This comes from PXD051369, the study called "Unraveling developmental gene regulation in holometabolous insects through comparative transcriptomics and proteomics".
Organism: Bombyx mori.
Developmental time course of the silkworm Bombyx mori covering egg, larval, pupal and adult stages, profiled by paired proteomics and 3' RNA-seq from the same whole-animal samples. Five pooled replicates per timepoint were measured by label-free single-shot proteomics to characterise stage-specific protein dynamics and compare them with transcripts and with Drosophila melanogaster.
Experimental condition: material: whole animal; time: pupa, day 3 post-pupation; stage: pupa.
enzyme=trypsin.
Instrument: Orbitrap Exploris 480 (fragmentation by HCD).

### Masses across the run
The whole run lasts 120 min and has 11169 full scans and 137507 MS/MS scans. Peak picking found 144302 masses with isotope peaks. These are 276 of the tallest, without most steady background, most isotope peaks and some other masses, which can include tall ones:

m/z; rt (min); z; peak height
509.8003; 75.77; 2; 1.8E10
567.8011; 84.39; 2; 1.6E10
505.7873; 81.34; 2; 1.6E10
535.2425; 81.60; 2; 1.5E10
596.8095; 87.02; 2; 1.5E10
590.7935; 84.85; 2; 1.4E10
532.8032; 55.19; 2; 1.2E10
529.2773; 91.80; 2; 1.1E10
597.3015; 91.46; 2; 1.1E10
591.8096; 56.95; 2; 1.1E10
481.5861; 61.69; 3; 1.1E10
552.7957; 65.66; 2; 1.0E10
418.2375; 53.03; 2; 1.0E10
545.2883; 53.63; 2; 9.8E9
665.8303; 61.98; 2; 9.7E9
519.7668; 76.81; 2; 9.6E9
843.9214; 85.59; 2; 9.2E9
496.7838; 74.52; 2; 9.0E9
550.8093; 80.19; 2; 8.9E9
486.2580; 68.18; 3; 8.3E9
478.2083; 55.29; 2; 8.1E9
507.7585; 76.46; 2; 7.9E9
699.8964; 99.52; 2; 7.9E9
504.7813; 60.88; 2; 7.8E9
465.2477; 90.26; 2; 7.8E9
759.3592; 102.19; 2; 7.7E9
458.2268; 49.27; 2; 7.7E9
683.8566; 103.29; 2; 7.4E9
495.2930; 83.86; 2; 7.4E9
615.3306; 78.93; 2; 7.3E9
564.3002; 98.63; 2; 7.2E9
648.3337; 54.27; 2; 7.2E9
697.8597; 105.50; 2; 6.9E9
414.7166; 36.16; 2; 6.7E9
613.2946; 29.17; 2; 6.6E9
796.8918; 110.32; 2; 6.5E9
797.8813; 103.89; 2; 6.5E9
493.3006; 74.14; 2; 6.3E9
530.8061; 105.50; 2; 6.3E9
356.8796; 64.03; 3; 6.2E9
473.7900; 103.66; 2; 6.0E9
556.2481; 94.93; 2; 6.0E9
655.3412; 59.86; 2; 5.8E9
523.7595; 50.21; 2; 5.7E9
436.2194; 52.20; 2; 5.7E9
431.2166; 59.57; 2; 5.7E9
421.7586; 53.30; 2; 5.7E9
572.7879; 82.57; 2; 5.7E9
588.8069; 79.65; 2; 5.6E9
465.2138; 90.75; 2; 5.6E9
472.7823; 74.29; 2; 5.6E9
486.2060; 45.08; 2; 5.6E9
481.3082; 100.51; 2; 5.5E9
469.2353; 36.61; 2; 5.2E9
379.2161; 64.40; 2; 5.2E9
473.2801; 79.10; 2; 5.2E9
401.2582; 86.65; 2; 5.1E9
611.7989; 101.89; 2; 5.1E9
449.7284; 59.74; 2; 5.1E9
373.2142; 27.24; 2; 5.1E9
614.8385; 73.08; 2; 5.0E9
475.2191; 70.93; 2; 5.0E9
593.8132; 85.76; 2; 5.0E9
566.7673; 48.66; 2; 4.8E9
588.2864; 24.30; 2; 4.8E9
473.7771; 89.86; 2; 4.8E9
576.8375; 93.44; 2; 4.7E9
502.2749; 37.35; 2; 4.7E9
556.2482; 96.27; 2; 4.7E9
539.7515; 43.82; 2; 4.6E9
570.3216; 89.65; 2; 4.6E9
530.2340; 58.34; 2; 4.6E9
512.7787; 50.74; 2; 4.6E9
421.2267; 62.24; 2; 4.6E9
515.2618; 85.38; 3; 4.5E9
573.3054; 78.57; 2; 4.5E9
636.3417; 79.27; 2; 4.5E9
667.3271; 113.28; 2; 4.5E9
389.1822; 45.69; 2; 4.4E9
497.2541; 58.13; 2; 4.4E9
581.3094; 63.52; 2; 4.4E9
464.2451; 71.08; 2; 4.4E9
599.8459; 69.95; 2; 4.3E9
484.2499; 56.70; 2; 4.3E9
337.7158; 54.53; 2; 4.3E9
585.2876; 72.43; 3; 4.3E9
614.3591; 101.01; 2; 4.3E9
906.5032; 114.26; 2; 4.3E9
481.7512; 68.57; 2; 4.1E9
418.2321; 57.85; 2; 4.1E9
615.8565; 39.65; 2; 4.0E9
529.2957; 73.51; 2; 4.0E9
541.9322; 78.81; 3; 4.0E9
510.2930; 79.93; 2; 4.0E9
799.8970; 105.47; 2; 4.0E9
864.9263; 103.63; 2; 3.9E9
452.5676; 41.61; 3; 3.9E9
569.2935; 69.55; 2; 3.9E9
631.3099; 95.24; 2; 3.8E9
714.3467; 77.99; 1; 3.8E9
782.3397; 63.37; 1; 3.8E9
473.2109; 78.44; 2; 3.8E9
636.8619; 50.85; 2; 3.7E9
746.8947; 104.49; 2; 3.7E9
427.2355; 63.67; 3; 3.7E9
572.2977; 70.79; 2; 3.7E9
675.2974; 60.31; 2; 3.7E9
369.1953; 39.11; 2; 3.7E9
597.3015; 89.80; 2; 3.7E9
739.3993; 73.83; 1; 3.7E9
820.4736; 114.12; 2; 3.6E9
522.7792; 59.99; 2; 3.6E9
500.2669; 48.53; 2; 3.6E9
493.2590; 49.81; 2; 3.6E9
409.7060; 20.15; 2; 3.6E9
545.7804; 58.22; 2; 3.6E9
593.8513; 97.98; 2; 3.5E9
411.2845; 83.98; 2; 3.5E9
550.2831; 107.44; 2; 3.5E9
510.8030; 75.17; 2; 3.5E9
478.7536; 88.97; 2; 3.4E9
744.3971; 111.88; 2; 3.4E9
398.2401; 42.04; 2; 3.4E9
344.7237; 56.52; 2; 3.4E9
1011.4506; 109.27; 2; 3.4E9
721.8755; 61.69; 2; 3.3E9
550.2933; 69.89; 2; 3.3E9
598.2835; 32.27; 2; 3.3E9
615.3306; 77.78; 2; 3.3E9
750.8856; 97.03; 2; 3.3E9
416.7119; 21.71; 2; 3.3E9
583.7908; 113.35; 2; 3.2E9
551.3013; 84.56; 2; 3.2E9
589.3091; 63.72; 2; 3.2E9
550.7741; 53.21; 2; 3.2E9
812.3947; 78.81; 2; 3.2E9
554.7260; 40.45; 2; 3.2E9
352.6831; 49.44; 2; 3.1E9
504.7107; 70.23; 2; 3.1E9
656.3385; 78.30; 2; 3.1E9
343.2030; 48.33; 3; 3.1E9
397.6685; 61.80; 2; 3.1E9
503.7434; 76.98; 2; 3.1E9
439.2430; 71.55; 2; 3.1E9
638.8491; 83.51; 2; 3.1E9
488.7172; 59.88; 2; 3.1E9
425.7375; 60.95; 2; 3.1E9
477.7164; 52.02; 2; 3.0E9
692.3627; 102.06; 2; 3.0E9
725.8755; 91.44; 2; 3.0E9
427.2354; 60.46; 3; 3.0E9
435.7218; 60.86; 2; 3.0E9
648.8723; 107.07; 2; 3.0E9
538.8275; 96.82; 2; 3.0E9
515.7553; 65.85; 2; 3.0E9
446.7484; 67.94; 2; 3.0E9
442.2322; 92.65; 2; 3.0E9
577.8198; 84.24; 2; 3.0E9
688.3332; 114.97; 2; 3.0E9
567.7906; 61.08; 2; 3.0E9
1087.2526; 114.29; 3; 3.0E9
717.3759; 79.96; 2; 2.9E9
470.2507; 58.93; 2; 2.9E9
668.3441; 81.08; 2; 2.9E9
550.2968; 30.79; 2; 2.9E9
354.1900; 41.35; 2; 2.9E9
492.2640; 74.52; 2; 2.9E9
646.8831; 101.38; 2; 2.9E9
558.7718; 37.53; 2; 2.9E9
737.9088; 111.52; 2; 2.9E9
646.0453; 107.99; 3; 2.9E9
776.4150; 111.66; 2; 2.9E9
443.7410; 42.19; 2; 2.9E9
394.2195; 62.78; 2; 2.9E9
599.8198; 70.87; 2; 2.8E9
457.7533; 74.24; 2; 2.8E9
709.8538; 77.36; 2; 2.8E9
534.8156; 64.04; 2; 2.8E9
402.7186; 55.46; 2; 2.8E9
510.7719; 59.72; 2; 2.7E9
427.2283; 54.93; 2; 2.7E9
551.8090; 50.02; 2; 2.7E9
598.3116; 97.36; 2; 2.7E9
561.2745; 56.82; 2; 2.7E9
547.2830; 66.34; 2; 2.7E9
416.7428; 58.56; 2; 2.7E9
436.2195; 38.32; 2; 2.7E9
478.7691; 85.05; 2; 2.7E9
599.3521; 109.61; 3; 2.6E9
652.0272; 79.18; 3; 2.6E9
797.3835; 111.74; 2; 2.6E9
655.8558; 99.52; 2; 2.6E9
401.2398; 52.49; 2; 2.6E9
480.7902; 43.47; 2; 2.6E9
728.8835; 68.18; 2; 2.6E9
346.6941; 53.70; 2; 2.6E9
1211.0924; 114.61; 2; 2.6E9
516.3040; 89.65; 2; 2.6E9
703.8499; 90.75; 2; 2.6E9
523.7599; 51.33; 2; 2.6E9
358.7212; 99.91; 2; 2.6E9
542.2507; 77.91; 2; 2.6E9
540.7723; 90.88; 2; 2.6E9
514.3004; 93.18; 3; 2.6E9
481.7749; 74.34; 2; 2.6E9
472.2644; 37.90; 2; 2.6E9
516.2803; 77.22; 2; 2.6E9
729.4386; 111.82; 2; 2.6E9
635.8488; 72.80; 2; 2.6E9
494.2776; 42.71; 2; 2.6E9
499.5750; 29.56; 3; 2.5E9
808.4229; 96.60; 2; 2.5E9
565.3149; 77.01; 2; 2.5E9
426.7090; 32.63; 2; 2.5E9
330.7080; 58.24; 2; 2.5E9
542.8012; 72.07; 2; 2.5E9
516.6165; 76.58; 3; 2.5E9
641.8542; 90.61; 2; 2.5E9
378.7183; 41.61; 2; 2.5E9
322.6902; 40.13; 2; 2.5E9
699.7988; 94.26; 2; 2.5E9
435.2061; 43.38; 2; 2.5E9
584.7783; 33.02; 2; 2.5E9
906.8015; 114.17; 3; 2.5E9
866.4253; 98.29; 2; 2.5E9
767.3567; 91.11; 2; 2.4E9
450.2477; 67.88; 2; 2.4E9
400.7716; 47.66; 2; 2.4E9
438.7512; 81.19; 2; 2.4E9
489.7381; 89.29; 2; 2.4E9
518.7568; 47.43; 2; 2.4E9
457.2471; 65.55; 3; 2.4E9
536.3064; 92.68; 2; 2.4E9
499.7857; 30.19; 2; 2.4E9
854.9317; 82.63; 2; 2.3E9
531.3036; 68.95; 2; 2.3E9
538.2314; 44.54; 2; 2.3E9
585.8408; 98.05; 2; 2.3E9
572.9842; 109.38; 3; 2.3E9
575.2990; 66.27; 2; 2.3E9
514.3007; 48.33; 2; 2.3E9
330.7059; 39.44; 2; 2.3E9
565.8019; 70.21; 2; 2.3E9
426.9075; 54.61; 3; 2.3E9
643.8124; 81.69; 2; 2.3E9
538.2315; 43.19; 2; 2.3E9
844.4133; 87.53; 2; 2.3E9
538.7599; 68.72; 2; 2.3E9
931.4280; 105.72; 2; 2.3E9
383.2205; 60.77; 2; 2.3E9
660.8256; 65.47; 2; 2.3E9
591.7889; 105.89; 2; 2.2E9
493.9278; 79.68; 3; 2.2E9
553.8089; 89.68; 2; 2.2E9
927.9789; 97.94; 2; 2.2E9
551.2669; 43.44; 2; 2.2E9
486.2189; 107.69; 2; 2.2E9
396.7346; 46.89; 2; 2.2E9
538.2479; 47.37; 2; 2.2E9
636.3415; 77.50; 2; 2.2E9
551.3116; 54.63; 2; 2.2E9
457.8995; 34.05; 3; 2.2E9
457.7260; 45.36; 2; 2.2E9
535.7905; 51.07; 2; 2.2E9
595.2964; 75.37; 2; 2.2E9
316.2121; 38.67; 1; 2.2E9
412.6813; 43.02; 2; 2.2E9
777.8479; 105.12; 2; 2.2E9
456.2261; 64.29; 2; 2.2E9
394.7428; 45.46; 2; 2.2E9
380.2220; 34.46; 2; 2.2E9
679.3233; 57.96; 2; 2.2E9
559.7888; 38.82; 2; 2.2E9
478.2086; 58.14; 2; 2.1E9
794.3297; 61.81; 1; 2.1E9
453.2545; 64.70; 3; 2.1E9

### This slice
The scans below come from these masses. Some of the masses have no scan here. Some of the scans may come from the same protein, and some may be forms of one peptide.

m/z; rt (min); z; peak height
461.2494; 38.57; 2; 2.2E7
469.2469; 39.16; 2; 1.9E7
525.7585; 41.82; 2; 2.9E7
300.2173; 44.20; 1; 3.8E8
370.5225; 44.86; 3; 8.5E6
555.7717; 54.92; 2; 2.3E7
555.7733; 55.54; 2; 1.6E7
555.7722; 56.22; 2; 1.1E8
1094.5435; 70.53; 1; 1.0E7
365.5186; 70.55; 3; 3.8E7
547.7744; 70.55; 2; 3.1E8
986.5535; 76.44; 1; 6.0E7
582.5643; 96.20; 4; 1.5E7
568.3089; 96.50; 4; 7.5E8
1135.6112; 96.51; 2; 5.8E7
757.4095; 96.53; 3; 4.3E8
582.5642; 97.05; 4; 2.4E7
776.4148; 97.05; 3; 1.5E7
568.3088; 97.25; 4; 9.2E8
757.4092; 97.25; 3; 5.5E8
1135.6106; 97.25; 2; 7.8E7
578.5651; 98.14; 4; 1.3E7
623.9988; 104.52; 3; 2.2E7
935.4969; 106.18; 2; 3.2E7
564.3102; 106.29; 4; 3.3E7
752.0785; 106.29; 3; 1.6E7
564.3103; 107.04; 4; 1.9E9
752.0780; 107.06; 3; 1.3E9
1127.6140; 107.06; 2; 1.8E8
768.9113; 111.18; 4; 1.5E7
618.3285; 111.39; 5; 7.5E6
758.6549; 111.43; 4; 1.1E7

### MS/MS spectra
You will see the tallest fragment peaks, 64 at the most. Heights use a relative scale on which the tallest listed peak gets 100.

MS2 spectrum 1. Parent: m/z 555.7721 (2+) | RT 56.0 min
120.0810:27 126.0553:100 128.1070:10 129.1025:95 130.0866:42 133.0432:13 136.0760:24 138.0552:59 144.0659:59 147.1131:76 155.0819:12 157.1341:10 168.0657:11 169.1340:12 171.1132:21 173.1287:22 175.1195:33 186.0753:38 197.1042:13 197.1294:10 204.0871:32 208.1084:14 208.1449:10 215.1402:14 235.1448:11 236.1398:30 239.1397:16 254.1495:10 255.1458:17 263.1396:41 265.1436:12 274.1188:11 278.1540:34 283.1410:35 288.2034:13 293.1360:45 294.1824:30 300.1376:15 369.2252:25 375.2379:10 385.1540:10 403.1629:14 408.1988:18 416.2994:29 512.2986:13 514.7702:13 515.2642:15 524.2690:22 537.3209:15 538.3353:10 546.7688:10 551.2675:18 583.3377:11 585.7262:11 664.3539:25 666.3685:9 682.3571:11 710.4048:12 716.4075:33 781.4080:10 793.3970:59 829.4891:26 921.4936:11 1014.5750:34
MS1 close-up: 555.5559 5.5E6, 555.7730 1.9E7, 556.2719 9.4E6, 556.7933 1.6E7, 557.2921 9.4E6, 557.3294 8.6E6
Labelled peaks: y1 +K (147.1131); y2 +M (278.1540); y4 +C(cam)I (551.2675); y5 +L (664.3539); y6 +E (793.3970); y7 +K (921.4936); y1-18 (129.1025); y1-17 (130.0866); b2-64 (254.1495); b2-18 (300.1376); b6-18^2+ (408.1988); precursor-18^2+ (546.7688); Imm-C(cam) (133.0432)
Candidates:
  (ac)-M(ox)KELC(cam)IMK (confidence 90%)

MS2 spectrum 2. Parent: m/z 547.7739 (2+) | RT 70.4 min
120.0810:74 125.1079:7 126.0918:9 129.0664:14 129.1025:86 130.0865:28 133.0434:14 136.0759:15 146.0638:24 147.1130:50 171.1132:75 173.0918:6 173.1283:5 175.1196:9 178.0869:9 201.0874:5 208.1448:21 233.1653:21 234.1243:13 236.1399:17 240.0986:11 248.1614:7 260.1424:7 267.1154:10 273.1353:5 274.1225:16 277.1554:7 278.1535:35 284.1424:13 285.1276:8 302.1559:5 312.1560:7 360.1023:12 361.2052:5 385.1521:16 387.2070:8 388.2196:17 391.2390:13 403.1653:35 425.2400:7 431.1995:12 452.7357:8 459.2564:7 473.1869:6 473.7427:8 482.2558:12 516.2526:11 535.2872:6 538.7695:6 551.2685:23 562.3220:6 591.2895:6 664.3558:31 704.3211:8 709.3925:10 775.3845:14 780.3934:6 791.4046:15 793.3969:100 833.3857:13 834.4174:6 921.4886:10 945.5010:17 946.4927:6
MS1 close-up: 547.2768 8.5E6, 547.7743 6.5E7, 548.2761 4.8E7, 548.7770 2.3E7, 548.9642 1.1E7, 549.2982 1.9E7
Compared with scan 1, the neutral mass is about 16.00 Da lighter. Recurring here: that scan's y1, y2, y4, y5, y6 and y7.
Labelled peaks: y1 +K (147.1130); y2 +M (278.1535); y3 +I (391.2390); y4 +C(cam) (551.2685); y5 +L (664.3558); y6 +E (793.3969); y7 +K (921.4886); b2 +(+26)-M(ox)K (302.1559); b3 +E (431.1995); b5 +LC(cam) (704.3211); y1-18 (129.1025); y1-17 (130.0865); y2-18 (260.1424); y6-18 (775.3845); y7-17^2+ (452.7357); b2-18 (284.1424); b2-17 (285.1276); a1 (146.0638); precursor-18^2+ (538.7695); int. ELC(cam)-18 (385.1521); int. LC(cam)I (387.2070); int. ELC(cam) (403.1653); int. ELC(cam)I (516.2526); Imm-C(cam) (133.0434)
Candidates:
  (+26)-M(ox)KELC(cam)IMK (confidence 90%)

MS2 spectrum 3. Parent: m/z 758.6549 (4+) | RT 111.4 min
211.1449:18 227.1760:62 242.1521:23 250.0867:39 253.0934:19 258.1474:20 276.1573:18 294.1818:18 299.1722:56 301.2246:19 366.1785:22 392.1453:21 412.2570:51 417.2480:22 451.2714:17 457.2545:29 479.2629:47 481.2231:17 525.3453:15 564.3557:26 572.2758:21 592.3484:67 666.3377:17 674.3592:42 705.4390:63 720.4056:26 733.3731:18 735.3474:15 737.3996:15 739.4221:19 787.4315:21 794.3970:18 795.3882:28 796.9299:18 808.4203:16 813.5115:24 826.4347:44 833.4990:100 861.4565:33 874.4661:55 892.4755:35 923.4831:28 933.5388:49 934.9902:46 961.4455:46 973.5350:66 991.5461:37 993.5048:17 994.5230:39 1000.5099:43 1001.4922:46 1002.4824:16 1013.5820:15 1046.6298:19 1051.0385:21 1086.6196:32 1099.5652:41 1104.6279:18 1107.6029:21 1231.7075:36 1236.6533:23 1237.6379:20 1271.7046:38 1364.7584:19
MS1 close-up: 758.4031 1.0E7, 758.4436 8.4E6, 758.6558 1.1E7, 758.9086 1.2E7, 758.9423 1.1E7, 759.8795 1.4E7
Labelled peaks: y2 +EK (276.1573); y5 +YNI (666.3377); y6 +E (795.3882); y7 +K (923.4831); y8 +A (994.5230); y9 +I (1107.6029); y10 +E (1236.6533); y11 +K (1364.7584); y12^2+ +I (739.4221); y13^2+ +D (796.9299); y14^2+ +E (861.4565); y15^2+ +F (934.9902); y16^2+ +M (1000.5099); y17^2+ +T (1051.0385); y18^2+ +P (1099.5652); y18^3+ (733.3731); b2 +LL (227.1760); b4 +DH (479.2629); b5 +I (592.3484); b6 +L (705.4390); b7 +Q (833.4990); b7^2+ (417.2480); y2-18 (258.1474); y11-17^2+ (674.3592); b8-17^2+ (457.2545); b9-18 (1013.5820); a4 (451.2714); a5 (564.3557); int. LQ (242.1521); int. DH (253.0934); int. LDH (366.1785); int. FED (392.1453)
Candidates:
  LLDHILQPTMFEDIKEIAKEYNIEK with an M+1 precursor (confidence 99%)

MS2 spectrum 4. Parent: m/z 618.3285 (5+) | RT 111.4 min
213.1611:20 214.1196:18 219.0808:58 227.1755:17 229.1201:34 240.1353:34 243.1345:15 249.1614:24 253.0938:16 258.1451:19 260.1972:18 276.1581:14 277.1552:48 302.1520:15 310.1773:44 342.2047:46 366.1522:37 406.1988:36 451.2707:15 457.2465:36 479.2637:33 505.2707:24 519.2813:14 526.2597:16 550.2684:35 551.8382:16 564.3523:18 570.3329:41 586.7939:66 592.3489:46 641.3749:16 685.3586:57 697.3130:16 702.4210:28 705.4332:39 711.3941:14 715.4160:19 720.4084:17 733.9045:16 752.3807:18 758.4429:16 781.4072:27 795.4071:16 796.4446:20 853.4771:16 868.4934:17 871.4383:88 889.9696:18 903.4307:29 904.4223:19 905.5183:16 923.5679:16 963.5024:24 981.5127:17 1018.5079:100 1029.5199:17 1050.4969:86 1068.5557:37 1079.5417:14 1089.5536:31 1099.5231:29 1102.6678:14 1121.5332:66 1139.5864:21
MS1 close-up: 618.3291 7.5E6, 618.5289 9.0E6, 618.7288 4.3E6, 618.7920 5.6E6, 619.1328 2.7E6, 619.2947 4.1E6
Labelled peaks: y2 +EK (276.1581); y11^2+ (711.3941); y14^2+ +EDI (889.9696); y15^2+ +F (963.5024); y17^2+ +TM (1079.5417); y18^3+ +P (752.3807); b2 +LL (227.1755); b3 +D (342.2047); b4 +H (479.2637); b4^2+ (240.1353); b5 +I (592.3489); b6 +L (705.4332); y2-18 (258.1451); a4 (451.2707); a5 (564.3523)
Candidates:
  LLDHILQPTMFEDIKEIAK(cam)EYNIEK (confidence 15%)
  LLDHILQPTMFEDIK(cam)EIAKEYNIEK (confidence 15%)
The fragments leave the site open.

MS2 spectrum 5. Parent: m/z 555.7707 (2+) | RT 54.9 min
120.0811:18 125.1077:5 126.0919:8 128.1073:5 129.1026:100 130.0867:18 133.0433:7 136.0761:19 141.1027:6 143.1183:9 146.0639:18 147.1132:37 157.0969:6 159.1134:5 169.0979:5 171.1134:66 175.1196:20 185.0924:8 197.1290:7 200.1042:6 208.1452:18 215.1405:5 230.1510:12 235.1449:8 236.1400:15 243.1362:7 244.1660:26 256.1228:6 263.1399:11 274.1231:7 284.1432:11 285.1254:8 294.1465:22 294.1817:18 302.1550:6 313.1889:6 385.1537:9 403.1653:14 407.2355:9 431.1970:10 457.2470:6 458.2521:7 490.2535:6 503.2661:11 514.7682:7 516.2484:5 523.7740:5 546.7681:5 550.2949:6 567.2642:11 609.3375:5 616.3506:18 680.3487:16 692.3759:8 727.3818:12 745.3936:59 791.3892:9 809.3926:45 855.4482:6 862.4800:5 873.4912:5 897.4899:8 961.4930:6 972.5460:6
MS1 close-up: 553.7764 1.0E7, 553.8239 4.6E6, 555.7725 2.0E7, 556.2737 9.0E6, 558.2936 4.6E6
Relative to scan 2, this peptide measures about 15.99 Da heavier. Recurring here: scan 2's b2, b3 and y1. Moved by the same mass: that scan's y2 to 294.1465, y3 to 407.2355, y4 to 567.2642, y5 to 680.3487, y6 to 809.3926.
Labelled peaks: y1 +K (147.1132); y2 +M(ox) (294.1465); y3 +I (407.2355); y4 +C(cam) (567.2642); y5 +L (680.3487); y6 +E (809.3926); b2 +(ac)-MK (302.1550); b3 +E (431.1970); y1-18 (129.1026); y1-17 (130.0867); y2-64 (230.1510); y4-64 (503.2661); y5-64 (616.3506); y6-64 (745.3936); y7-64 (873.4912); b2-18 (284.1432); b2-17 (285.1254); a1 (146.0639); precursor-64^2+ (523.7740); precursor-18^2+ (546.7681); int. ELC(cam)-18 (385.1537); int. ELC(cam) (403.1653); int. ELC(cam)I (516.2484); Imm-C(cam) (133.0433)
Candidates:
  (ac)-MKELC(cam)IM(ox)K (confidence 65%)
  MK(ac)ELC(cam)IM(ox)K (confidence 20%)
The fragments leave the site open.

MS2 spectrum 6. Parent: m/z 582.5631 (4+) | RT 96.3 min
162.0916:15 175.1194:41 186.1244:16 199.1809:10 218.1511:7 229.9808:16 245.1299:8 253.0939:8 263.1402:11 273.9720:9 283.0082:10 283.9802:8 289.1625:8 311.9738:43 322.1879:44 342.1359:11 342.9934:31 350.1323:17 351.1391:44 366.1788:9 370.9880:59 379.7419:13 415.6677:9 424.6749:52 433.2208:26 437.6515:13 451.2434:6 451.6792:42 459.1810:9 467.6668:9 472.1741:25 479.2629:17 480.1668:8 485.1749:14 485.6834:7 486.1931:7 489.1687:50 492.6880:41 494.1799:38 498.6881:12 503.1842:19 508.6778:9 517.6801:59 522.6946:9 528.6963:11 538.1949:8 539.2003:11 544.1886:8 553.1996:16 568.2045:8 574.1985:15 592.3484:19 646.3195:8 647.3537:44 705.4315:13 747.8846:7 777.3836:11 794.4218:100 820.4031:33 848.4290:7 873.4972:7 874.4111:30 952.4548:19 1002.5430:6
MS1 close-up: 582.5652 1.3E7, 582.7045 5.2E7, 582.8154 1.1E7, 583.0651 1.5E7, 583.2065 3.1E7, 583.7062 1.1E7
Labelled peaks: y2 +AK (218.1511); y6^2+ (379.7419); y7 +D (873.4972); y8 +E (1002.5430); y12^2+ (747.8846); b4 (479.2629); b5 +I (592.3484); b6 +L (705.4315); a2 (199.1809)
Candidates:
  LLDHILQPTM(ox)FEDIK(cam)EIAK (confidence 30%)

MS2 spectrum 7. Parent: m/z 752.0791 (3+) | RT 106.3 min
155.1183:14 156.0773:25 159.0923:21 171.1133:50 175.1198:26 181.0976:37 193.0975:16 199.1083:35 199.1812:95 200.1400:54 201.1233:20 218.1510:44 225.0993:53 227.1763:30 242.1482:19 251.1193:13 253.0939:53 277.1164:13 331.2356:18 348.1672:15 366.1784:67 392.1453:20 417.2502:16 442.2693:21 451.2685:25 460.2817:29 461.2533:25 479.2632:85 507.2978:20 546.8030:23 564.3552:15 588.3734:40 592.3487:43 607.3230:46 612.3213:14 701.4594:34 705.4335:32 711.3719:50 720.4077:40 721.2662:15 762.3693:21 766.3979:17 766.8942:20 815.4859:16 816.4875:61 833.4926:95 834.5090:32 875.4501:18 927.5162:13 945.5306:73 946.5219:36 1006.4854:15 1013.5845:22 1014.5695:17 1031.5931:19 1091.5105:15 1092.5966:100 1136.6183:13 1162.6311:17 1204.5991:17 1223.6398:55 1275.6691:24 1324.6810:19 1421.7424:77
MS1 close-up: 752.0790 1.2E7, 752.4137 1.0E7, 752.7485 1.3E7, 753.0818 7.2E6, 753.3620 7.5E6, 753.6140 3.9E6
Labelled peaks: y2 +AK (218.1510); y3 +I (331.2356); y4 +E (460.2817); y5 +K (588.3734); y6 +I (701.4594); y7 +D (816.4875); y8 +E (945.5306); y9 +F (1092.5966); y9^2+ (546.8030); y10 +M (1223.6398); y10^2+ (612.3213); y11 +T (1324.6810); y12 +P (1421.7424); y12^2+ (711.3719); b2 +LL (227.1763); b4 +DH (479.2632); b5 +I (592.3487); b6 +L (705.4335); b7 +Q (833.4926); b7^2+ (417.2502); b9 +PT (1031.5931); b10 +M (1162.6311); y2-18 (200.1400); y2-17 (201.1233); y4-18 (442.2693); y8-18 (927.5162); y13-18^2+ (766.3979); y13-17^2+ (766.8942); b4-18 (461.2533); b7-18 (815.4859); b9-18 (1013.5845); b9-17 (1014.5695); b9-18^2+ (507.2978); a2 (199.1812); a4 (451.2685); a5 (564.3552); int. PT-28 (171.1133); int. PT-18 (181.0976); int. PT (199.1083); int. DH-28 (225.0993); int. DH (253.0939); int. LDH (366.1784); int. FED (392.1453)
Candidates:
  LLDHILQPTMFEDIKEIAK (confidence 99%)

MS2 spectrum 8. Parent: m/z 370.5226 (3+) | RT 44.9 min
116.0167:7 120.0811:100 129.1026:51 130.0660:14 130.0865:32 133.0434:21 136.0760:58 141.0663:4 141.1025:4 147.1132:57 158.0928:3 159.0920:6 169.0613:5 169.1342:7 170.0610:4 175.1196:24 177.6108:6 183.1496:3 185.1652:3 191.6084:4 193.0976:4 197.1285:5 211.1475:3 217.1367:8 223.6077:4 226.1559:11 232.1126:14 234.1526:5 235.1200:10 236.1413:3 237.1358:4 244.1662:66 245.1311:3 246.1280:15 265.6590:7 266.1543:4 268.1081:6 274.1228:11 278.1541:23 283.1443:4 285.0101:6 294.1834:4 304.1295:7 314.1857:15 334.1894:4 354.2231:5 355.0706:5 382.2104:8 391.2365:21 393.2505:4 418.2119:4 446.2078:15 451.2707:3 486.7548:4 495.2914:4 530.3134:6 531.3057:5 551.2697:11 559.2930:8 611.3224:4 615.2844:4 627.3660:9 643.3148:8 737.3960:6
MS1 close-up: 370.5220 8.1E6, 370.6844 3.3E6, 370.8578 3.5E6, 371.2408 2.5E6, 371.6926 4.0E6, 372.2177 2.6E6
Labelled peaks: y1 +K (147.1132); y2 +M (278.1541); y3 +I (391.2365); y4 +C(cam) (551.2697); b3 +MK(cam)E (446.2078); b3^2+ (223.6077); b4 +L (559.2930); y1-18 (129.1026); y1-17 (130.0865); a3 (418.2119); Imm-C(cam) (133.0434)
Candidates:
  MK(cam)ELC(cam)IMK (confidence 35%)
  (cam)-MKELC(cam)IMK (confidence 25%)
  M(cam)KELC(cam)IMK (confidence 5%)
The fragments leave the site open.

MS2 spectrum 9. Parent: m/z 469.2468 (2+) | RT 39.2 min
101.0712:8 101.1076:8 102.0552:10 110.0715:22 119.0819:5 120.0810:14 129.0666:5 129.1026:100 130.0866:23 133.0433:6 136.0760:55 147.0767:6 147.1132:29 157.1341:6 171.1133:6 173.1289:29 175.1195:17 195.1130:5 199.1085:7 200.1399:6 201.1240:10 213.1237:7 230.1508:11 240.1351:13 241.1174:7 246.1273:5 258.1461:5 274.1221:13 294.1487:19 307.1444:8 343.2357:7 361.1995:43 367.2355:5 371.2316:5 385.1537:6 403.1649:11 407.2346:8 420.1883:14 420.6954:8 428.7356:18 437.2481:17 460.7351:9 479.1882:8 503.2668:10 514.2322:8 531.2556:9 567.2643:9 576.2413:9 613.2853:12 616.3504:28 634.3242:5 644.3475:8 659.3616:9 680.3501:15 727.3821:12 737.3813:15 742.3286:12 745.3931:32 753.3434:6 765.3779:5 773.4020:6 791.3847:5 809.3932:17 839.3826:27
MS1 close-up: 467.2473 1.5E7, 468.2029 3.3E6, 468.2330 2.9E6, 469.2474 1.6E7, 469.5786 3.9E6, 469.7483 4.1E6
Labelled peaks: y1 +K (147.1132); y2 +M(ox) (294.1487); y3 +I (407.2346); y4 +C(cam) (567.2643); y5 +L (680.3501); y6 +E (809.3932); b2 +KE (258.1461); b3 +L (371.2316); b4 +C(cam) (531.2556); b5 +I (644.3475); b6 +M(ox) (791.3847); y1-18 (129.1026); y1-17 (130.0866); y6-64 (745.3931); b2-18 (240.1351); b2-17 (241.1174); b4-17 (514.2322); b6-64 (727.3821); a1 (101.1076); a2 (230.1508); a3 (343.2357); a4 (503.2668); a5 (616.3504); precursor-64^2+ (437.2481); precursor-17^2+ (460.7351); int. ELC(cam)-18 (385.1537); int. ELC(cam) (403.1649); Imm-E (102.0552); Imm-C(cam) (133.0433)
Candidates:
  KELC(cam)IM(ox)K (confidence 99%)

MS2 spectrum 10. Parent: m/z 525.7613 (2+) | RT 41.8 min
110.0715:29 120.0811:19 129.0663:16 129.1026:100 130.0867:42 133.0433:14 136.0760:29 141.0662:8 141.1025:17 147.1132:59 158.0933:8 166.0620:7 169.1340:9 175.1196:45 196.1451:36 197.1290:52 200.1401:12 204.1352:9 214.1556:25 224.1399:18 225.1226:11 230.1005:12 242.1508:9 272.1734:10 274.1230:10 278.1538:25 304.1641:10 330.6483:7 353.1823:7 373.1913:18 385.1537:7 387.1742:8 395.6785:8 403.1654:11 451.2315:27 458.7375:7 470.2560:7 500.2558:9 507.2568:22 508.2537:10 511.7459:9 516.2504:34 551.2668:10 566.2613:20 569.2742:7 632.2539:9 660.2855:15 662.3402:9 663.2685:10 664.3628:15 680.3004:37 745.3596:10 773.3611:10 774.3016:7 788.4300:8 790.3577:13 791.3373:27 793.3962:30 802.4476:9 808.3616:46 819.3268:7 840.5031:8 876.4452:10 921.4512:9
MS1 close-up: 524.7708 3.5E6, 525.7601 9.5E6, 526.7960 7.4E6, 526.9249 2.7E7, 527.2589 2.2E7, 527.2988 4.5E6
Labelled peaks: y1 +R (175.1196); y2 +E (304.1641); y3 +F (451.2315); y4 +D (566.2613); y5 +N (680.3004); y6 +Q (808.3616); y7 +L (921.4512); b2 +QL (242.1508); y1-17 (158.0933); y5-17 (663.2685); y6-18 (790.3577); y6-17 (791.3373); y6-18^2+ (395.6785); b2-18 (224.1399); b2-17 (225.1226); b3-17 (353.1823); a2 (214.1556); precursor-18^2+ (516.2504); Imm-F (120.0811)
Candidates:
  QLQNDFER with an M+1 precursor (confidence 90%)

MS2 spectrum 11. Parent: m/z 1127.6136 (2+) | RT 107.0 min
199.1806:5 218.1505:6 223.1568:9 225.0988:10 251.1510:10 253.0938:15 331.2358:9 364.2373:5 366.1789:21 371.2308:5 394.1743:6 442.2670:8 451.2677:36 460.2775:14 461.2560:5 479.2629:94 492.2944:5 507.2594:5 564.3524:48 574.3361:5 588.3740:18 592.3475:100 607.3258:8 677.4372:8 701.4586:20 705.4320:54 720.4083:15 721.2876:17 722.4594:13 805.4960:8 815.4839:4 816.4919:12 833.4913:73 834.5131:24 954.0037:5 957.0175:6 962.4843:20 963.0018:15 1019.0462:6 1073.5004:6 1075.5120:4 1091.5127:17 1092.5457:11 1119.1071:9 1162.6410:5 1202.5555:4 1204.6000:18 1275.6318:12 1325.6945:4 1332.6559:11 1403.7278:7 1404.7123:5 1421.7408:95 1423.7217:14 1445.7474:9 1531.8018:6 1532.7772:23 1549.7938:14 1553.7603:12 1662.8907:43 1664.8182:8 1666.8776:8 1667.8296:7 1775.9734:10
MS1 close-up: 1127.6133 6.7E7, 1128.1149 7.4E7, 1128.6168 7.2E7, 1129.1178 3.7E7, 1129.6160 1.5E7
The same neutral mass as scan 7, in a different charge state. Shared peaks include scan 7's b10, y2, y3, y4, y5, y6, y7 and y12.
Labelled peaks: y2 +AK (218.1505); y3 +I (331.2358); y4 +E (460.2775); y5 +K (588.3740); y6 +I (701.4586); y7 +D (816.4919); y12 (1421.7408); y13 +Q (1549.7938); y14 +L (1662.8907); y15 +I (1775.9734); y16^2+ +H (957.0175); b4 (479.2629); b5 +I (592.3475); b6 +L (705.4320); b7 +Q (833.4913); b10 +PTM (1162.6410); b13 +FED (1553.7603); b17^2+ (1019.0462); y4-18 (442.2670); y12-18 (1403.7278); y12-17 (1404.7123); y13-18 (1531.8018); y13-17 (1532.7772); b4-18 (461.2560); b5-18 (574.3361); b7-18 (815.4839); a2 (199.1806); a4 (451.2677); a5 (564.3524); a6 (677.4372); a7 (805.4960); precursor-17^2+ (1119.1071); int. HI-28 (223.1568); int. DH-28 (225.0988); int. HI (251.1510); int. DH (253.0938); int. HIL (364.2373); int. LDH (366.1789); int. IKE (371.2308); int. HILQ (492.2944); int. PTMFED (721.2876)
Candidates:
  LLDHILQPTMFEDIKEIAK (confidence 99%)

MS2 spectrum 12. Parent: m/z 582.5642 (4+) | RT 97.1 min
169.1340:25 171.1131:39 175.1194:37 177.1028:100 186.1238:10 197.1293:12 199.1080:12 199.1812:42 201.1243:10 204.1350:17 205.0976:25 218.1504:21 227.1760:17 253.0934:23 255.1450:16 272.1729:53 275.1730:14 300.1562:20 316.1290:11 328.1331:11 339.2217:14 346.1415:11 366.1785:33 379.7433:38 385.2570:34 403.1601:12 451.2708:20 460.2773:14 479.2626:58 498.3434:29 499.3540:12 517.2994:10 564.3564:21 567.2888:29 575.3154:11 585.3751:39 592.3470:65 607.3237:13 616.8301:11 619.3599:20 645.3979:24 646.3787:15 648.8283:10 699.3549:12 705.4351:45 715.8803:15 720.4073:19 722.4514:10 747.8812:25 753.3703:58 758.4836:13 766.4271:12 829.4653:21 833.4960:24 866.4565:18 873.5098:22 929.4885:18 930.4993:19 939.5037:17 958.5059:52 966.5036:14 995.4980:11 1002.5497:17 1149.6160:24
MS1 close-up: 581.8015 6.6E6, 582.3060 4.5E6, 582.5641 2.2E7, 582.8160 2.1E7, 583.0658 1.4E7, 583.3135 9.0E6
Labelled peaks: y2 +AK (218.1504); y4 +EI (460.2773); y5 +K(cam) (645.3979); y6 +I (758.4836); y6^2+ (379.7433); y7 +D (873.5098); y8 +E (1002.5497); y9 +F (1149.6160); y9^2+ (575.3154); y10^2+ +M(ox) (648.8283); y11^2+ +T (699.3549); y12^2+ +P (747.8812); b2 +LL (227.1760); b4 +DH (479.2626); b5 +I (592.3470); b6 +L (705.4351); b7 +Q (833.4960); y2-17 (201.1243); y10-64^2+ (616.8301); y12-64^2+ (715.8803); a2 (199.1812); a4 (451.2708); a5 (564.3564); int. PTM(ox)-18 (328.1331); int. PTM(ox) (346.1415); int. LDH (366.1785)
Candidates:
  LLDHILQPTM(ox)FEDIK(cam)EIAK (confidence 50%)
  LLDHILQPTM(ox)FEDIKEIAK(cam) (confidence 20%)
The fragments leave the site open.

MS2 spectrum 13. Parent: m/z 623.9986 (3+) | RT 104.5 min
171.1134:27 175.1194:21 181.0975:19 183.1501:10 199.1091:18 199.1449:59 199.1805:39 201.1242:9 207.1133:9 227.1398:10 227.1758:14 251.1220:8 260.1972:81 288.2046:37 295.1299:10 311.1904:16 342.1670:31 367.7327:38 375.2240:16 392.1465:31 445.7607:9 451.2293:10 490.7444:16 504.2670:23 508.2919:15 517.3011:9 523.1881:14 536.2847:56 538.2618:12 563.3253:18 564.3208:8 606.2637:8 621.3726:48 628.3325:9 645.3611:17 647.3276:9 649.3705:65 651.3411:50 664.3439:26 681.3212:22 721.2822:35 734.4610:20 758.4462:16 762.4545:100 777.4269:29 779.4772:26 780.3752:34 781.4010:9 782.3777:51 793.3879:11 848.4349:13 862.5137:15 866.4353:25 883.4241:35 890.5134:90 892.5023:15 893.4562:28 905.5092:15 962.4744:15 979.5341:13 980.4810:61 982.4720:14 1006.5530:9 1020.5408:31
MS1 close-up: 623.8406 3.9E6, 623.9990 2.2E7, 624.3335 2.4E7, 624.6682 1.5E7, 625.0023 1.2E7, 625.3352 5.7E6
Labelled peaks: y2 +IK (260.1972); y3 +D (375.2240); y4 +E (504.2670); y5 +F (651.3411); y6 +M (782.3777); y7 +T (883.4241); y8 +P (980.4810); y8^2+ (490.7444); b2 +LL (227.1758); b4 +DH(cam) (536.2847); b5 +I (649.3705); b6 +L (762.4545); b7 +Q (890.5134); b7^2+ (445.7607); y8-18 (962.4744); a2 (199.1805); a4 (508.2919); a5 (621.3726); a6 (734.4610); a7 (862.5137); int. PT-28 (171.1134); int. PT-18 (181.0975); int. PT (199.1091); int. FED (392.1465); int. MFED (523.1881); int. PTMFE (606.2637)
Candidates:
  LLDH(cam)ILQPTMFEDIK (confidence 40%)
  (cam)-LLDHILQPTMFEDIK (confidence 25%)
  LLD(cam)HILQPTMFEDIK (confidence 5%)
The fragments leave the site open.

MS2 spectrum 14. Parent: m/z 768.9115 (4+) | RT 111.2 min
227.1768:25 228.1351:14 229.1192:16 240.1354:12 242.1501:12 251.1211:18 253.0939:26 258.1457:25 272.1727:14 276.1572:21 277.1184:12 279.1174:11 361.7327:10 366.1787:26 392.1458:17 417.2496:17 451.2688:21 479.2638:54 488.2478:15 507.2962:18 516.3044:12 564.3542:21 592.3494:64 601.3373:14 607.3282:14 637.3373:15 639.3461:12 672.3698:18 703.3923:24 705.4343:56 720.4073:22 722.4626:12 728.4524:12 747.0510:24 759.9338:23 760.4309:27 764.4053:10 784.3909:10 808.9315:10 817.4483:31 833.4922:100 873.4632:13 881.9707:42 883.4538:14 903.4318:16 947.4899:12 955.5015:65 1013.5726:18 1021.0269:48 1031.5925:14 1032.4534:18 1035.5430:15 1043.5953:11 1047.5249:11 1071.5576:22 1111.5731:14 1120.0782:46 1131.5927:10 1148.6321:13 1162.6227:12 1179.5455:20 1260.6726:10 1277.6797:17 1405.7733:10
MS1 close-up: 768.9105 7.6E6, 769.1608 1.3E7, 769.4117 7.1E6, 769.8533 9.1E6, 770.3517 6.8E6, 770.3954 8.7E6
Labelled peaks: no ion series assigned
Candidates: unassigned

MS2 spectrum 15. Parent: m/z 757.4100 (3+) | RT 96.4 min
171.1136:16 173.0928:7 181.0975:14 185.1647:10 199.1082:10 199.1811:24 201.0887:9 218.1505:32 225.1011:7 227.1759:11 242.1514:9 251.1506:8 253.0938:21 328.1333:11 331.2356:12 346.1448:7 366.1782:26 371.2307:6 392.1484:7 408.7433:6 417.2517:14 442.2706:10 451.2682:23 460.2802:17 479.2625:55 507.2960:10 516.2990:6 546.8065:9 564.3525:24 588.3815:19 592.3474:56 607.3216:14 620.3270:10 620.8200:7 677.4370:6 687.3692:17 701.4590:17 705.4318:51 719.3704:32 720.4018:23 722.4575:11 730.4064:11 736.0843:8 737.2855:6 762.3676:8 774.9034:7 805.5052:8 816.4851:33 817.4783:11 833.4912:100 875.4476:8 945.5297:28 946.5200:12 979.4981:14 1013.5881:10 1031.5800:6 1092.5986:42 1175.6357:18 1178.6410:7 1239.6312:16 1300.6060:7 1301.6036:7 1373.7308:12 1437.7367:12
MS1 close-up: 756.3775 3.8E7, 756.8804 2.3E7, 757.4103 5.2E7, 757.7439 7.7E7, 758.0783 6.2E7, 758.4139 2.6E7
Relative to scan 7, the neutral mass is about 15.99 Da heavier. Shared peaks include that scan's y2, y3, y4, y6, y7, y8, y9 and y9^2+. Moved by the same mass, divided by the ion's charge: that scan's y10 to 1239.6312, y10^2+ to 620.3270, y12 to 1437.7367, y12^2+ to 719.3704.
Labelled peaks: y2 +AK (218.1505); y3 +I (331.2356); y4 +E (460.2802); y6 +IK (701.4590); y7 +D (816.4851); y7^2+ (408.7433); y8 +E (945.5297); y9 +F (1092.5986); y9^2+ (546.8065); y10 +M(ox) (1239.6312); y10^2+ (620.3270); y12 +PT (1437.7367); y12^2+ (719.3704); b2 +LL (227.1759); b4 +DH (479.2625); b5 +I (592.3474); b6 +L (705.4318); b7 +Q (833.4912); b7^2+ (417.2517); b9^2+ +PT (516.2990); y4-18 (442.2706); y10-64 (1175.6357); y12-64 (1373.7308); y12-64^2+ (687.3692); b9-18 (1013.5881); b9-18^2+ (507.2960); a2 (199.1811); a4 (451.2682); a5 (564.3525); a6 (677.4370); int. PT-28 (171.1136); int. PT-18 (181.0975); int. PT (199.1082); int. DH-28 (225.1011); int. LQ (242.1514); int. HI (251.1506); int. DH (253.0938); int. PTM(ox)-18 (328.1333); int. PTM(ox) (346.1448); int. LDH (366.1782); int. IKE (371.2307); int. FED (392.1484); int. PTM(ox)FED (737.2855)
Candidates:
  LLDHILQPTM(ox)FEDIKEIAK (confidence 99%)

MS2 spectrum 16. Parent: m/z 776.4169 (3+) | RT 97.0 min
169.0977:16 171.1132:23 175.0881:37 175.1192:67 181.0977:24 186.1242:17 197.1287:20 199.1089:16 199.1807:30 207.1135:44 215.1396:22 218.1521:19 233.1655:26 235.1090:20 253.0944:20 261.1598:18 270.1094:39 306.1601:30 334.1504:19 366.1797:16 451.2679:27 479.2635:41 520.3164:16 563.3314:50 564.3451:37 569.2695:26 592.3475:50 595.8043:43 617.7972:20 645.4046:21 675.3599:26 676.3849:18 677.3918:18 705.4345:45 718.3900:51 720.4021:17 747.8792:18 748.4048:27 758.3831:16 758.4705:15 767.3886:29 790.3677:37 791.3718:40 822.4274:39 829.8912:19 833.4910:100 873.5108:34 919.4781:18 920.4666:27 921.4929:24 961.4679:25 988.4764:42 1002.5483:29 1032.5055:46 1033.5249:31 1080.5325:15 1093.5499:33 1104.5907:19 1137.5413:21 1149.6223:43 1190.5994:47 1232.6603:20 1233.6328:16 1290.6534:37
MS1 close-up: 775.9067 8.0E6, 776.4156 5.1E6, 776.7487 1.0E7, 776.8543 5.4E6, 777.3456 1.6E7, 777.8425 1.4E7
Relative to scan 15, the neutral mass is about 57.02 Da heavier. Shared peaks include that scan's b4, b5, b6, b7 and y2. Moved by the same mass, divided by the ion's charge: scan 15's y6 to 758.4705, y7 to 873.5108, y8 to 1002.5483, y9 to 1149.6223, y12^2+ to 747.8792.
Labelled peaks: y2 +AK (218.1521); y5 +K(cam)EI (645.4046); y6 +I (758.4705); y7 +D (873.5108); y8 +E (1002.5483); y9 +F (1149.6223); y12^2+ +PTM(ox) (747.8792); b4 (479.2635); b5 +I (592.3475); b6 +L (705.4345); b7 +Q (833.4910); y10-64 (1232.6603); a2 (199.1807); a4 (451.2679); int. LDH (366.1797)
Candidates:
  LLDHILQPTM(ox)FEDIK(cam)EIAK (confidence 60%)
  LLDHILQPTM(ox)FEDIKE(cam)IAK (confidence 5%)
The fragments leave the site open.

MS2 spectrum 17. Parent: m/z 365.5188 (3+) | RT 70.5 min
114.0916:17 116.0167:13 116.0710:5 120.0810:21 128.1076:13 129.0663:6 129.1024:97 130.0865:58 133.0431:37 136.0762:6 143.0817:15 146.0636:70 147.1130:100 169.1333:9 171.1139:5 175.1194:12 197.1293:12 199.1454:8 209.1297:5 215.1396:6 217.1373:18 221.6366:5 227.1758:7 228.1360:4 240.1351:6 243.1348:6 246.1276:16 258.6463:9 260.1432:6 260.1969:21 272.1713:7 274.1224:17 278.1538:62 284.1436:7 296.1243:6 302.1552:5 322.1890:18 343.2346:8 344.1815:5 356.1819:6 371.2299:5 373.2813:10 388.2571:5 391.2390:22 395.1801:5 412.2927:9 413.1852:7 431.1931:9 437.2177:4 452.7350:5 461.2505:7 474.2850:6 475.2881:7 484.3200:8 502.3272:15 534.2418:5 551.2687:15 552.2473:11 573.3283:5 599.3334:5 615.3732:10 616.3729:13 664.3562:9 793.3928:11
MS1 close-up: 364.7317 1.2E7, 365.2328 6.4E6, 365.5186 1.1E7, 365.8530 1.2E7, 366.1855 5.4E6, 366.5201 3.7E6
The same neutral mass as scan 2, in a different charge state and at about the same time. The peaks in common include that scan's b2, b3, y1, y2, y3, y4, y5 and y6.
Labelled peaks: y1 +K (147.1130); y2 +M (278.1538); y3 +I (391.2390); y4 +C(cam) (551.2687); y5 +L (664.3562); y6 +E (793.3928); y7^2+ +K (461.2505); b2 +(+26)-M(ox)K (302.1552); b3 +E (431.1931); y1-18 (129.1024); y1-17 (130.0865); y2-18 (260.1432); y4-17 (534.2418); y7-17^2+ (452.7350); b2-18 (284.1436); b3-18 (413.1852); a1 (146.0636); int. EL-28 (215.1396); int. EL (243.1348); int. LC(cam)-28 (246.1276); int. LC(cam) (274.1224); int. KEL (371.2299); Imm-C(cam) (133.0431)
Candidates:
  (+26)-M(ox)KELC(cam)IMK (confidence 90%)

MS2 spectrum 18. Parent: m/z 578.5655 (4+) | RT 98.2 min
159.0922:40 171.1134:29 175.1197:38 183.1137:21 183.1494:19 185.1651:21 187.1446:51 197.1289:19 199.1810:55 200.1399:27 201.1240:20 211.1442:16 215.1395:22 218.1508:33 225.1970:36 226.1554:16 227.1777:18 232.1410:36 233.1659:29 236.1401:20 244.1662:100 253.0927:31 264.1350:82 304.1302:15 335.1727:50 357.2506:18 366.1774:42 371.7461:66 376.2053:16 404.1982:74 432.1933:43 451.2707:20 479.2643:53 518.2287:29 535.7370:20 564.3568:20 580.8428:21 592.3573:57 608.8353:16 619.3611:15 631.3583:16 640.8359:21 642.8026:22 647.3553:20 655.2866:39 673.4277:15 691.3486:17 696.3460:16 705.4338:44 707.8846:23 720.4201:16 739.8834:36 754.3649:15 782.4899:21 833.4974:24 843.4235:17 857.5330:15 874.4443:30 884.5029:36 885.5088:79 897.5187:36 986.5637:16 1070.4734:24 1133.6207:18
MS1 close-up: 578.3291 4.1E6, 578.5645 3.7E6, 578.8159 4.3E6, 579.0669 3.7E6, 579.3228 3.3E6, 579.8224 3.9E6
Labelled peaks: y2 +AK (218.1508); y10^2+ (640.8359); y11^2+ +T (691.3486); y12^2+ +P (739.8834); b2 +LL (227.1777); b4 +DH (479.2643); b5 +I (592.3573); b6 +L (705.4338); b7 +Q (833.4974); y2-18 (200.1399); y2-17 (201.1240); a2 (199.1810); a4 (451.2707); a5 (564.3568)
Candidates:
  LLDHILQPTMFEDIK(cam)EIAK (confidence 25%)
  LLDHILQPTM(cam)FEDIKEIAK (confidence 5%)
The fragments leave the site open.

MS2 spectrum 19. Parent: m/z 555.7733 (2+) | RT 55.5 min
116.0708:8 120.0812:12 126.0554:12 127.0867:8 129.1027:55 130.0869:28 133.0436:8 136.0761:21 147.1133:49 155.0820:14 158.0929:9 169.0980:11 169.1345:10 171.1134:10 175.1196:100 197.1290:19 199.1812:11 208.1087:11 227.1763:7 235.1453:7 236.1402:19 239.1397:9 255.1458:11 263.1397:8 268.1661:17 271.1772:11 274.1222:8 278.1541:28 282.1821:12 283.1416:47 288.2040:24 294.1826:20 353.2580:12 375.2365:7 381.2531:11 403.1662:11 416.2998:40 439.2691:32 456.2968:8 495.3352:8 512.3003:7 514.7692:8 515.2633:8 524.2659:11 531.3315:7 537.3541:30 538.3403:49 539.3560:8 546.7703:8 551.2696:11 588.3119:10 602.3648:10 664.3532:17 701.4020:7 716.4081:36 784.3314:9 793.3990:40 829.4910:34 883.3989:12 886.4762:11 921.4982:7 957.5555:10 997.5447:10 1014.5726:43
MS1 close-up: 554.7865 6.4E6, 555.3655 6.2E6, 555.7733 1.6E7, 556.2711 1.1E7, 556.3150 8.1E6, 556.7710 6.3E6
The same precursor as scan 1. Shared peaks include scan 1's y1, y2, y4, y5, y6 and y7.
Labelled peaks: y1 +K (147.1133); y2 +M (278.1541); y4 +C(cam)I (551.2696); y5 +L (664.3532); y6 +E (793.3990); y7 +K (921.4982); y1-18 (129.1027); y1-17 (130.0869); precursor-18^2+ (546.7703); Imm-C(cam) (133.0436)
Candidates:
  (ac)-M(ox)KELC(cam)IMK (confidence 90%)

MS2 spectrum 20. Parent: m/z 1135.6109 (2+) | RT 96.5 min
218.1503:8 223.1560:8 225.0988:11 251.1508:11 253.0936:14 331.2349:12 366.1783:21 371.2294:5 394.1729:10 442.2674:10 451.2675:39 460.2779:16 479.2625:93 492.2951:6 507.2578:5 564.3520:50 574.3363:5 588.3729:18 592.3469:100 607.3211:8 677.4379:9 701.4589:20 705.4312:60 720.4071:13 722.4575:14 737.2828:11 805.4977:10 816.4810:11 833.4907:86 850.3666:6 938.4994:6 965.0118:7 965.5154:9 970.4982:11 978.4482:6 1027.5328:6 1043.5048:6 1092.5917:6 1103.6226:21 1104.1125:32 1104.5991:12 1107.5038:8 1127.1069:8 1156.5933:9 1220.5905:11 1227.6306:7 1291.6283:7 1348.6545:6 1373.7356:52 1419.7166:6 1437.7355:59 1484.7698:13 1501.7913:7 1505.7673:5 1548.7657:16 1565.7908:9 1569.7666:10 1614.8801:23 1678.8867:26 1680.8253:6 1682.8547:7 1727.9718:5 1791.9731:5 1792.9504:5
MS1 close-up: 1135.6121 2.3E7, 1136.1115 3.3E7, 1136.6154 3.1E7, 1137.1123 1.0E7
The same neutral mass as scan 15, at another charge and at about the same time. Shared peaks include that scan's b7, y2, y3, y4, y6, y7, y9 and y12.
Labelled peaks: y2 +AK (218.1503); y3 +I (331.2349); y4 +E (460.2779); y5 +K (588.3729); y6 +I (701.4589); y7 +D (816.4810); y9 +FE (1092.5917); y12 +PTM(ox) (1437.7355); y13 +Q (1565.7908); y14 +L (1678.8867); y15 +I (1791.9731); y16^2+ +H (965.0118); b4 (479.2625); b5 +I (592.3469); b6 +L (705.4312); b7 +Q (833.4907); b13 (1569.7666); b14 +I (1682.8547); b16^2+ +KE (970.4982); y4-18 (442.2674); y12-64 (1373.7356); y12-18 (1419.7166); y13-64 (1501.7913); y13-17 (1548.7657); y14-64 (1614.8801); y15-64 (1727.9718); b5-18 (574.3363); b13-64 (1505.7673); b15-18 (1792.9504); a4 (451.2675); a5 (564.3520); a6 (677.4379); a7 (805.4977); precursor-17^2+ (1127.1069); int. HI-28 (223.1560); int. DH-28 (225.0988); int. HI (251.1508); int. DH (253.0936); int. LDH (366.1783); int. IKE (371.2294); int. HILQ (492.2951); int. PTM(ox)FED (737.2828); y16^2+ 13C (965.5154)
Candidates:
  LLDHILQPTM(ox)FEDIKEIAK (confidence 99%)

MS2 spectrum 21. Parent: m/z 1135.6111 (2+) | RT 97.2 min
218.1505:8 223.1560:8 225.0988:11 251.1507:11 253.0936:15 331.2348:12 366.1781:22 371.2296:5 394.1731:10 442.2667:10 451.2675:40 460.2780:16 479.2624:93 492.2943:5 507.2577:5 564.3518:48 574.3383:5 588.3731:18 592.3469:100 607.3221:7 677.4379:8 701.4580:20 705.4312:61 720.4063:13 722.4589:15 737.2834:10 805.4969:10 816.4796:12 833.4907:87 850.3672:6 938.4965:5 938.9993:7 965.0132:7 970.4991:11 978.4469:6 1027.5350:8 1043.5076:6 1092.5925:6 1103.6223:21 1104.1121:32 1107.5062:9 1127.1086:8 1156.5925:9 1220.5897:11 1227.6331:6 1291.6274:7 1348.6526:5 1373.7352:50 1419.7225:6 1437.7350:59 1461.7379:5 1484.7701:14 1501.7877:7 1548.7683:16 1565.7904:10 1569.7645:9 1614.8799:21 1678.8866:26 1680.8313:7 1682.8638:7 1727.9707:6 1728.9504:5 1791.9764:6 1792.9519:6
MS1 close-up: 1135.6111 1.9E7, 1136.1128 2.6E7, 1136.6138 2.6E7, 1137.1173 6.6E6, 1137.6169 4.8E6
Same precursor as scan 20. Recurring here: that scan's y6, y7, y9, y12, y13, y14, y15 and y16^2+.
Labelled peaks: y2 +AK (218.1505); y3 +I (331.2348); y4 +E (460.2780); y5 +K (588.3731); y6 +I (701.4580); y7 +D (816.4796); y9 +FE (1092.5925); y12 +PTM(ox) (1437.7350); y13 +Q (1565.7904); y14 +L (1678.8866); y15 +I (1791.9764); y16^2+ +H (965.0132); b4 (479.2624); b5 +I (592.3469); b6 +L (705.4312); b7 +Q (833.4907); b13 (1569.7645); b14 +I (1682.8638); b16^2+ +KE (970.4991); y4-18 (442.2667); y12-64 (1373.7352); y12-18 (1419.7225); y13-64 (1501.7877); y13-17 (1548.7683); y14-64 (1614.8799); y15-64 (1727.9707); b5-18 (574.3383); a4 (451.2675); a5 (564.3518); a6 (677.4379); a7 (805.4969); precursor-17^2+ (1127.1086); int. HI-28 (223.1560); int. DH-28 (225.0988); int. HI (251.1507); int. DH (253.0936); int. LDH (366.1781); int. IKE (371.2296); int. HILQ (492.2943); int. PTM(ox)FED (737.2834)
Candidates:
  LLDHILQPTM(ox)FEDIKEIAK (confidence 99%)

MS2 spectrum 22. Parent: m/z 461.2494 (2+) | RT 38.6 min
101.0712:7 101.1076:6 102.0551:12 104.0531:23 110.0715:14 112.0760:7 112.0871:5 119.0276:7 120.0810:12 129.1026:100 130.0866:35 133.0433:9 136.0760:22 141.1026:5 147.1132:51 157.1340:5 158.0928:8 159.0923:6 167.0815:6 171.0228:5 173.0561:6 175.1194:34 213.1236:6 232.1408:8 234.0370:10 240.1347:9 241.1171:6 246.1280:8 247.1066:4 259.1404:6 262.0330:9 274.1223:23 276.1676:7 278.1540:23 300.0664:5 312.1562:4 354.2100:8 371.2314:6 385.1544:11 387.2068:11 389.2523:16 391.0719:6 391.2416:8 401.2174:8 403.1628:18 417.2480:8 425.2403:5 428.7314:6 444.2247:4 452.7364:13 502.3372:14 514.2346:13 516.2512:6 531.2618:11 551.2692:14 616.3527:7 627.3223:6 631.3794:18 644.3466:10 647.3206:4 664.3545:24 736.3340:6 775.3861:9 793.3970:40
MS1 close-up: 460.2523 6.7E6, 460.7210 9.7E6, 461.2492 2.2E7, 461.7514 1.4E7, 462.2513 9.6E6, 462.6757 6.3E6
Relative to scan 9, this peptide measures about 15.99 Da lighter. Shared peaks include that scan's b3, b4, b5 and y1. Moved by the same mass: that scan's b6 to 775.3861, y2 to 278.1540, y3 to 391.2416, y4 to 551.2692, y5 to 664.3545.
Labelled peaks: y1 +K (147.1132); y2 +M (278.1540); y3 +I (391.2416); y4 +C(cam) (551.2692); y5 +L (664.3545); y6 +E (793.3970); b3 +KEL (371.2314); b4 +C(cam) (531.2618); b5 +I (644.3466); b6 +M (775.3861); y1-18 (129.1026); y1-17 (130.0866); b2-18 (240.1347); b2-17 (241.1171); b4-17 (514.2346); b5-17 (627.3223); a1 (101.1076); a5 (616.3527); precursor-17^2+ (452.7364); int. ELC(cam)-18 (385.1544); int. LC(cam)I (387.2068); int. ELC(cam) (403.1628); int. ELC(cam)I (516.2512); Imm-E (102.0551); Imm-M (104.0531); Imm-C(cam) (133.0433)
Candidates:
  KELC(cam)IMK (confidence 99%)

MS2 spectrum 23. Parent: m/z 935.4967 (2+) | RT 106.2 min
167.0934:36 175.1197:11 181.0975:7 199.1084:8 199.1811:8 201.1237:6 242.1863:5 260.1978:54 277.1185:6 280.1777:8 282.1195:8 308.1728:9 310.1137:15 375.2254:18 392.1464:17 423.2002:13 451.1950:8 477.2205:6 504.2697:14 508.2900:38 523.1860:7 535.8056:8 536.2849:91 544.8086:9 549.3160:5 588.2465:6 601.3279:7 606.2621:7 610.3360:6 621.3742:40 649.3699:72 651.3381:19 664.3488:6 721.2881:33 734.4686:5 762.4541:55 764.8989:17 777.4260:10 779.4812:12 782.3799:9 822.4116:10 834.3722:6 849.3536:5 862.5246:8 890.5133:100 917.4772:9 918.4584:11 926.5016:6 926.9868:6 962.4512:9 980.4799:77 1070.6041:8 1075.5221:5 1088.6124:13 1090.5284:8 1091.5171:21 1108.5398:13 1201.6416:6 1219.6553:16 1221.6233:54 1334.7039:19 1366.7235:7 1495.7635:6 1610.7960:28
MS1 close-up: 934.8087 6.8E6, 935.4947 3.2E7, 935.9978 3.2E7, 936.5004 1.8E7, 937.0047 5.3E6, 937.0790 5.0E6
Labelled peaks: y2 +IK (260.1978); y3 +D (375.2254); y4 +E (504.2697); y5 +F (651.3381); y6 +M (782.3799); y8 +PT (980.4799); y9 +Q (1108.5398); y10 +L (1221.6233); y11 +I (1334.7039); y12^2+ +H(cam) (764.8989); y13^2+ +D (822.4116); b4 (536.2849); b5 +I (649.3699); b6 +L (762.4541); b7 +Q (890.5133); b9 +PT (1088.6124); b9^2+ (544.8086); b10 +M (1219.6553); b10^2+ (610.3360); b11 +F (1366.7235); b12 +E (1495.7635); b13 +D (1610.7960); y2-18 (242.1863); y9-18 (1090.5284); y9-17 (1091.5171); b9-18 (1070.6041); b9-18^2+ (535.8056); b10-18 (1201.6416); b10-18^2+ (601.3279); a2 (199.1811); a4 (508.2900); a5 (621.3742); precursor-17^2+ (926.9868); int. PT-18 (181.0975); int. PT (199.1084); int. FE (277.1185); int. H(cam)I-28 (280.1777); int. DH(cam)-28 (282.1195); int. H(cam)I (308.1728); int. DH(cam) (310.1137); int. FED (392.1464); int. LDH(cam) (423.2002); int. PTMF (477.2205); int. MFED (523.1860); int. H(cam)ILQ (549.3160); int. PTMFE (606.2621); int. PTMFED (721.2881)
Candidates:
  LLDH(cam)ILQPTMFEDIK (confidence 75%)

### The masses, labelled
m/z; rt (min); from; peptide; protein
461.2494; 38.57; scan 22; KELC(cam)IMK; SP1
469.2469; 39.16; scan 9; KELC(cam)IM(ox)K; SP1
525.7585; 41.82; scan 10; QLQNDFER with an M+1 precursor; Laminin subunit beta-2 (A0A8R1WKK3)
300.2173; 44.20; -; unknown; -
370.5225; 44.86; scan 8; MK(cam)ELC(cam)IMK (only a guess); SP1, if the peptide is right
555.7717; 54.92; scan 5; (ac)-MKELC(cam)IM(ox)K (site uncertain); SP1
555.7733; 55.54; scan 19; (ac)-M(ox)KELC(cam)IMK; SP1
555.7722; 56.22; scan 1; (ac)-M(ox)KELC(cam)IMK; SP1
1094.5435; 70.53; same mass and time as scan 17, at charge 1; (+26)-M(ox)KELC(cam)IMK; SP1
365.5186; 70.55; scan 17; (+26)-M(ox)KELC(cam)IMK; SP1
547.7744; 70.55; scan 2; (+26)-M(ox)KELC(cam)IMK; SP1
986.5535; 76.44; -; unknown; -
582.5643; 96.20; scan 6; LLDHILQPTM(ox)FEDIK(cam)EIAK (only a guess); SP1, if the peptide is right
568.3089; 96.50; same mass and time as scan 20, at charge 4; LLDHILQPTM(ox)FEDIKEIAK; SP1
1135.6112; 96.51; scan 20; LLDHILQPTM(ox)FEDIKEIAK; SP1
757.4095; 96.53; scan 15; LLDHILQPTM(ox)FEDIKEIAK; SP1
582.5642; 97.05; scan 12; LLDHILQPTM(ox)FEDIK(cam)EIAK (only a guess); SP1, if the peptide is right
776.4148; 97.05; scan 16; LLDHILQPTM(ox)FEDIK(cam)EIAK (uncertain); SP1, if the peptide is right
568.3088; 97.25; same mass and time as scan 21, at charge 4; LLDHILQPTM(ox)FEDIKEIAK; SP1
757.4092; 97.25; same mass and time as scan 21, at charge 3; LLDHILQPTM(ox)FEDIKEIAK; SP1
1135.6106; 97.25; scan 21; LLDHILQPTM(ox)FEDIKEIAK; SP1
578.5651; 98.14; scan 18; LLDHILQPTMFEDIK(cam)EIAK (only a guess); SP1, if the peptide is right
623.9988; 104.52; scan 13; LLDH(cam)ILQPTMFEDIK (only a guess); SP1, if the peptide is right
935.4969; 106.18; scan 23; LLDH(cam)ILQPTMFEDIK (uncertain); SP1, if the peptide is right
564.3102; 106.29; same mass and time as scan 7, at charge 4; LLDHILQPTMFEDIKEIAK; SP1
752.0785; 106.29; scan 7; LLDHILQPTMFEDIKEIAK; SP1
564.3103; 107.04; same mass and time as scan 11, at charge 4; LLDHILQPTMFEDIKEIAK; SP1
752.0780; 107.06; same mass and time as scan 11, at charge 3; LLDHILQPTMFEDIKEIAK; SP1
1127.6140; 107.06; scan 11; LLDHILQPTMFEDIKEIAK; SP1
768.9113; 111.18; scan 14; unknown; -
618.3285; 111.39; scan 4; LLDHILQPTMFEDIKEIAK(cam)EYNIEK (only a guess); SP1, if the peptide is right
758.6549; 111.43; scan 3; LLDHILQPTMFEDIKEIAKEYNIEK with an M+1 precursor; SP1

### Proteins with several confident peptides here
- Scans 1, 2, 3, 5, 7, 9, 11, 15, 17, 19, 20, 21 and 22: 4 peptides of Sex-specific storage-protein 1 (SP1, P09179). These scans cover residues 39-71 of its 747 residues. Scans 4, 6, 8, 12, 13, 16, 18 and 23 may belong here too.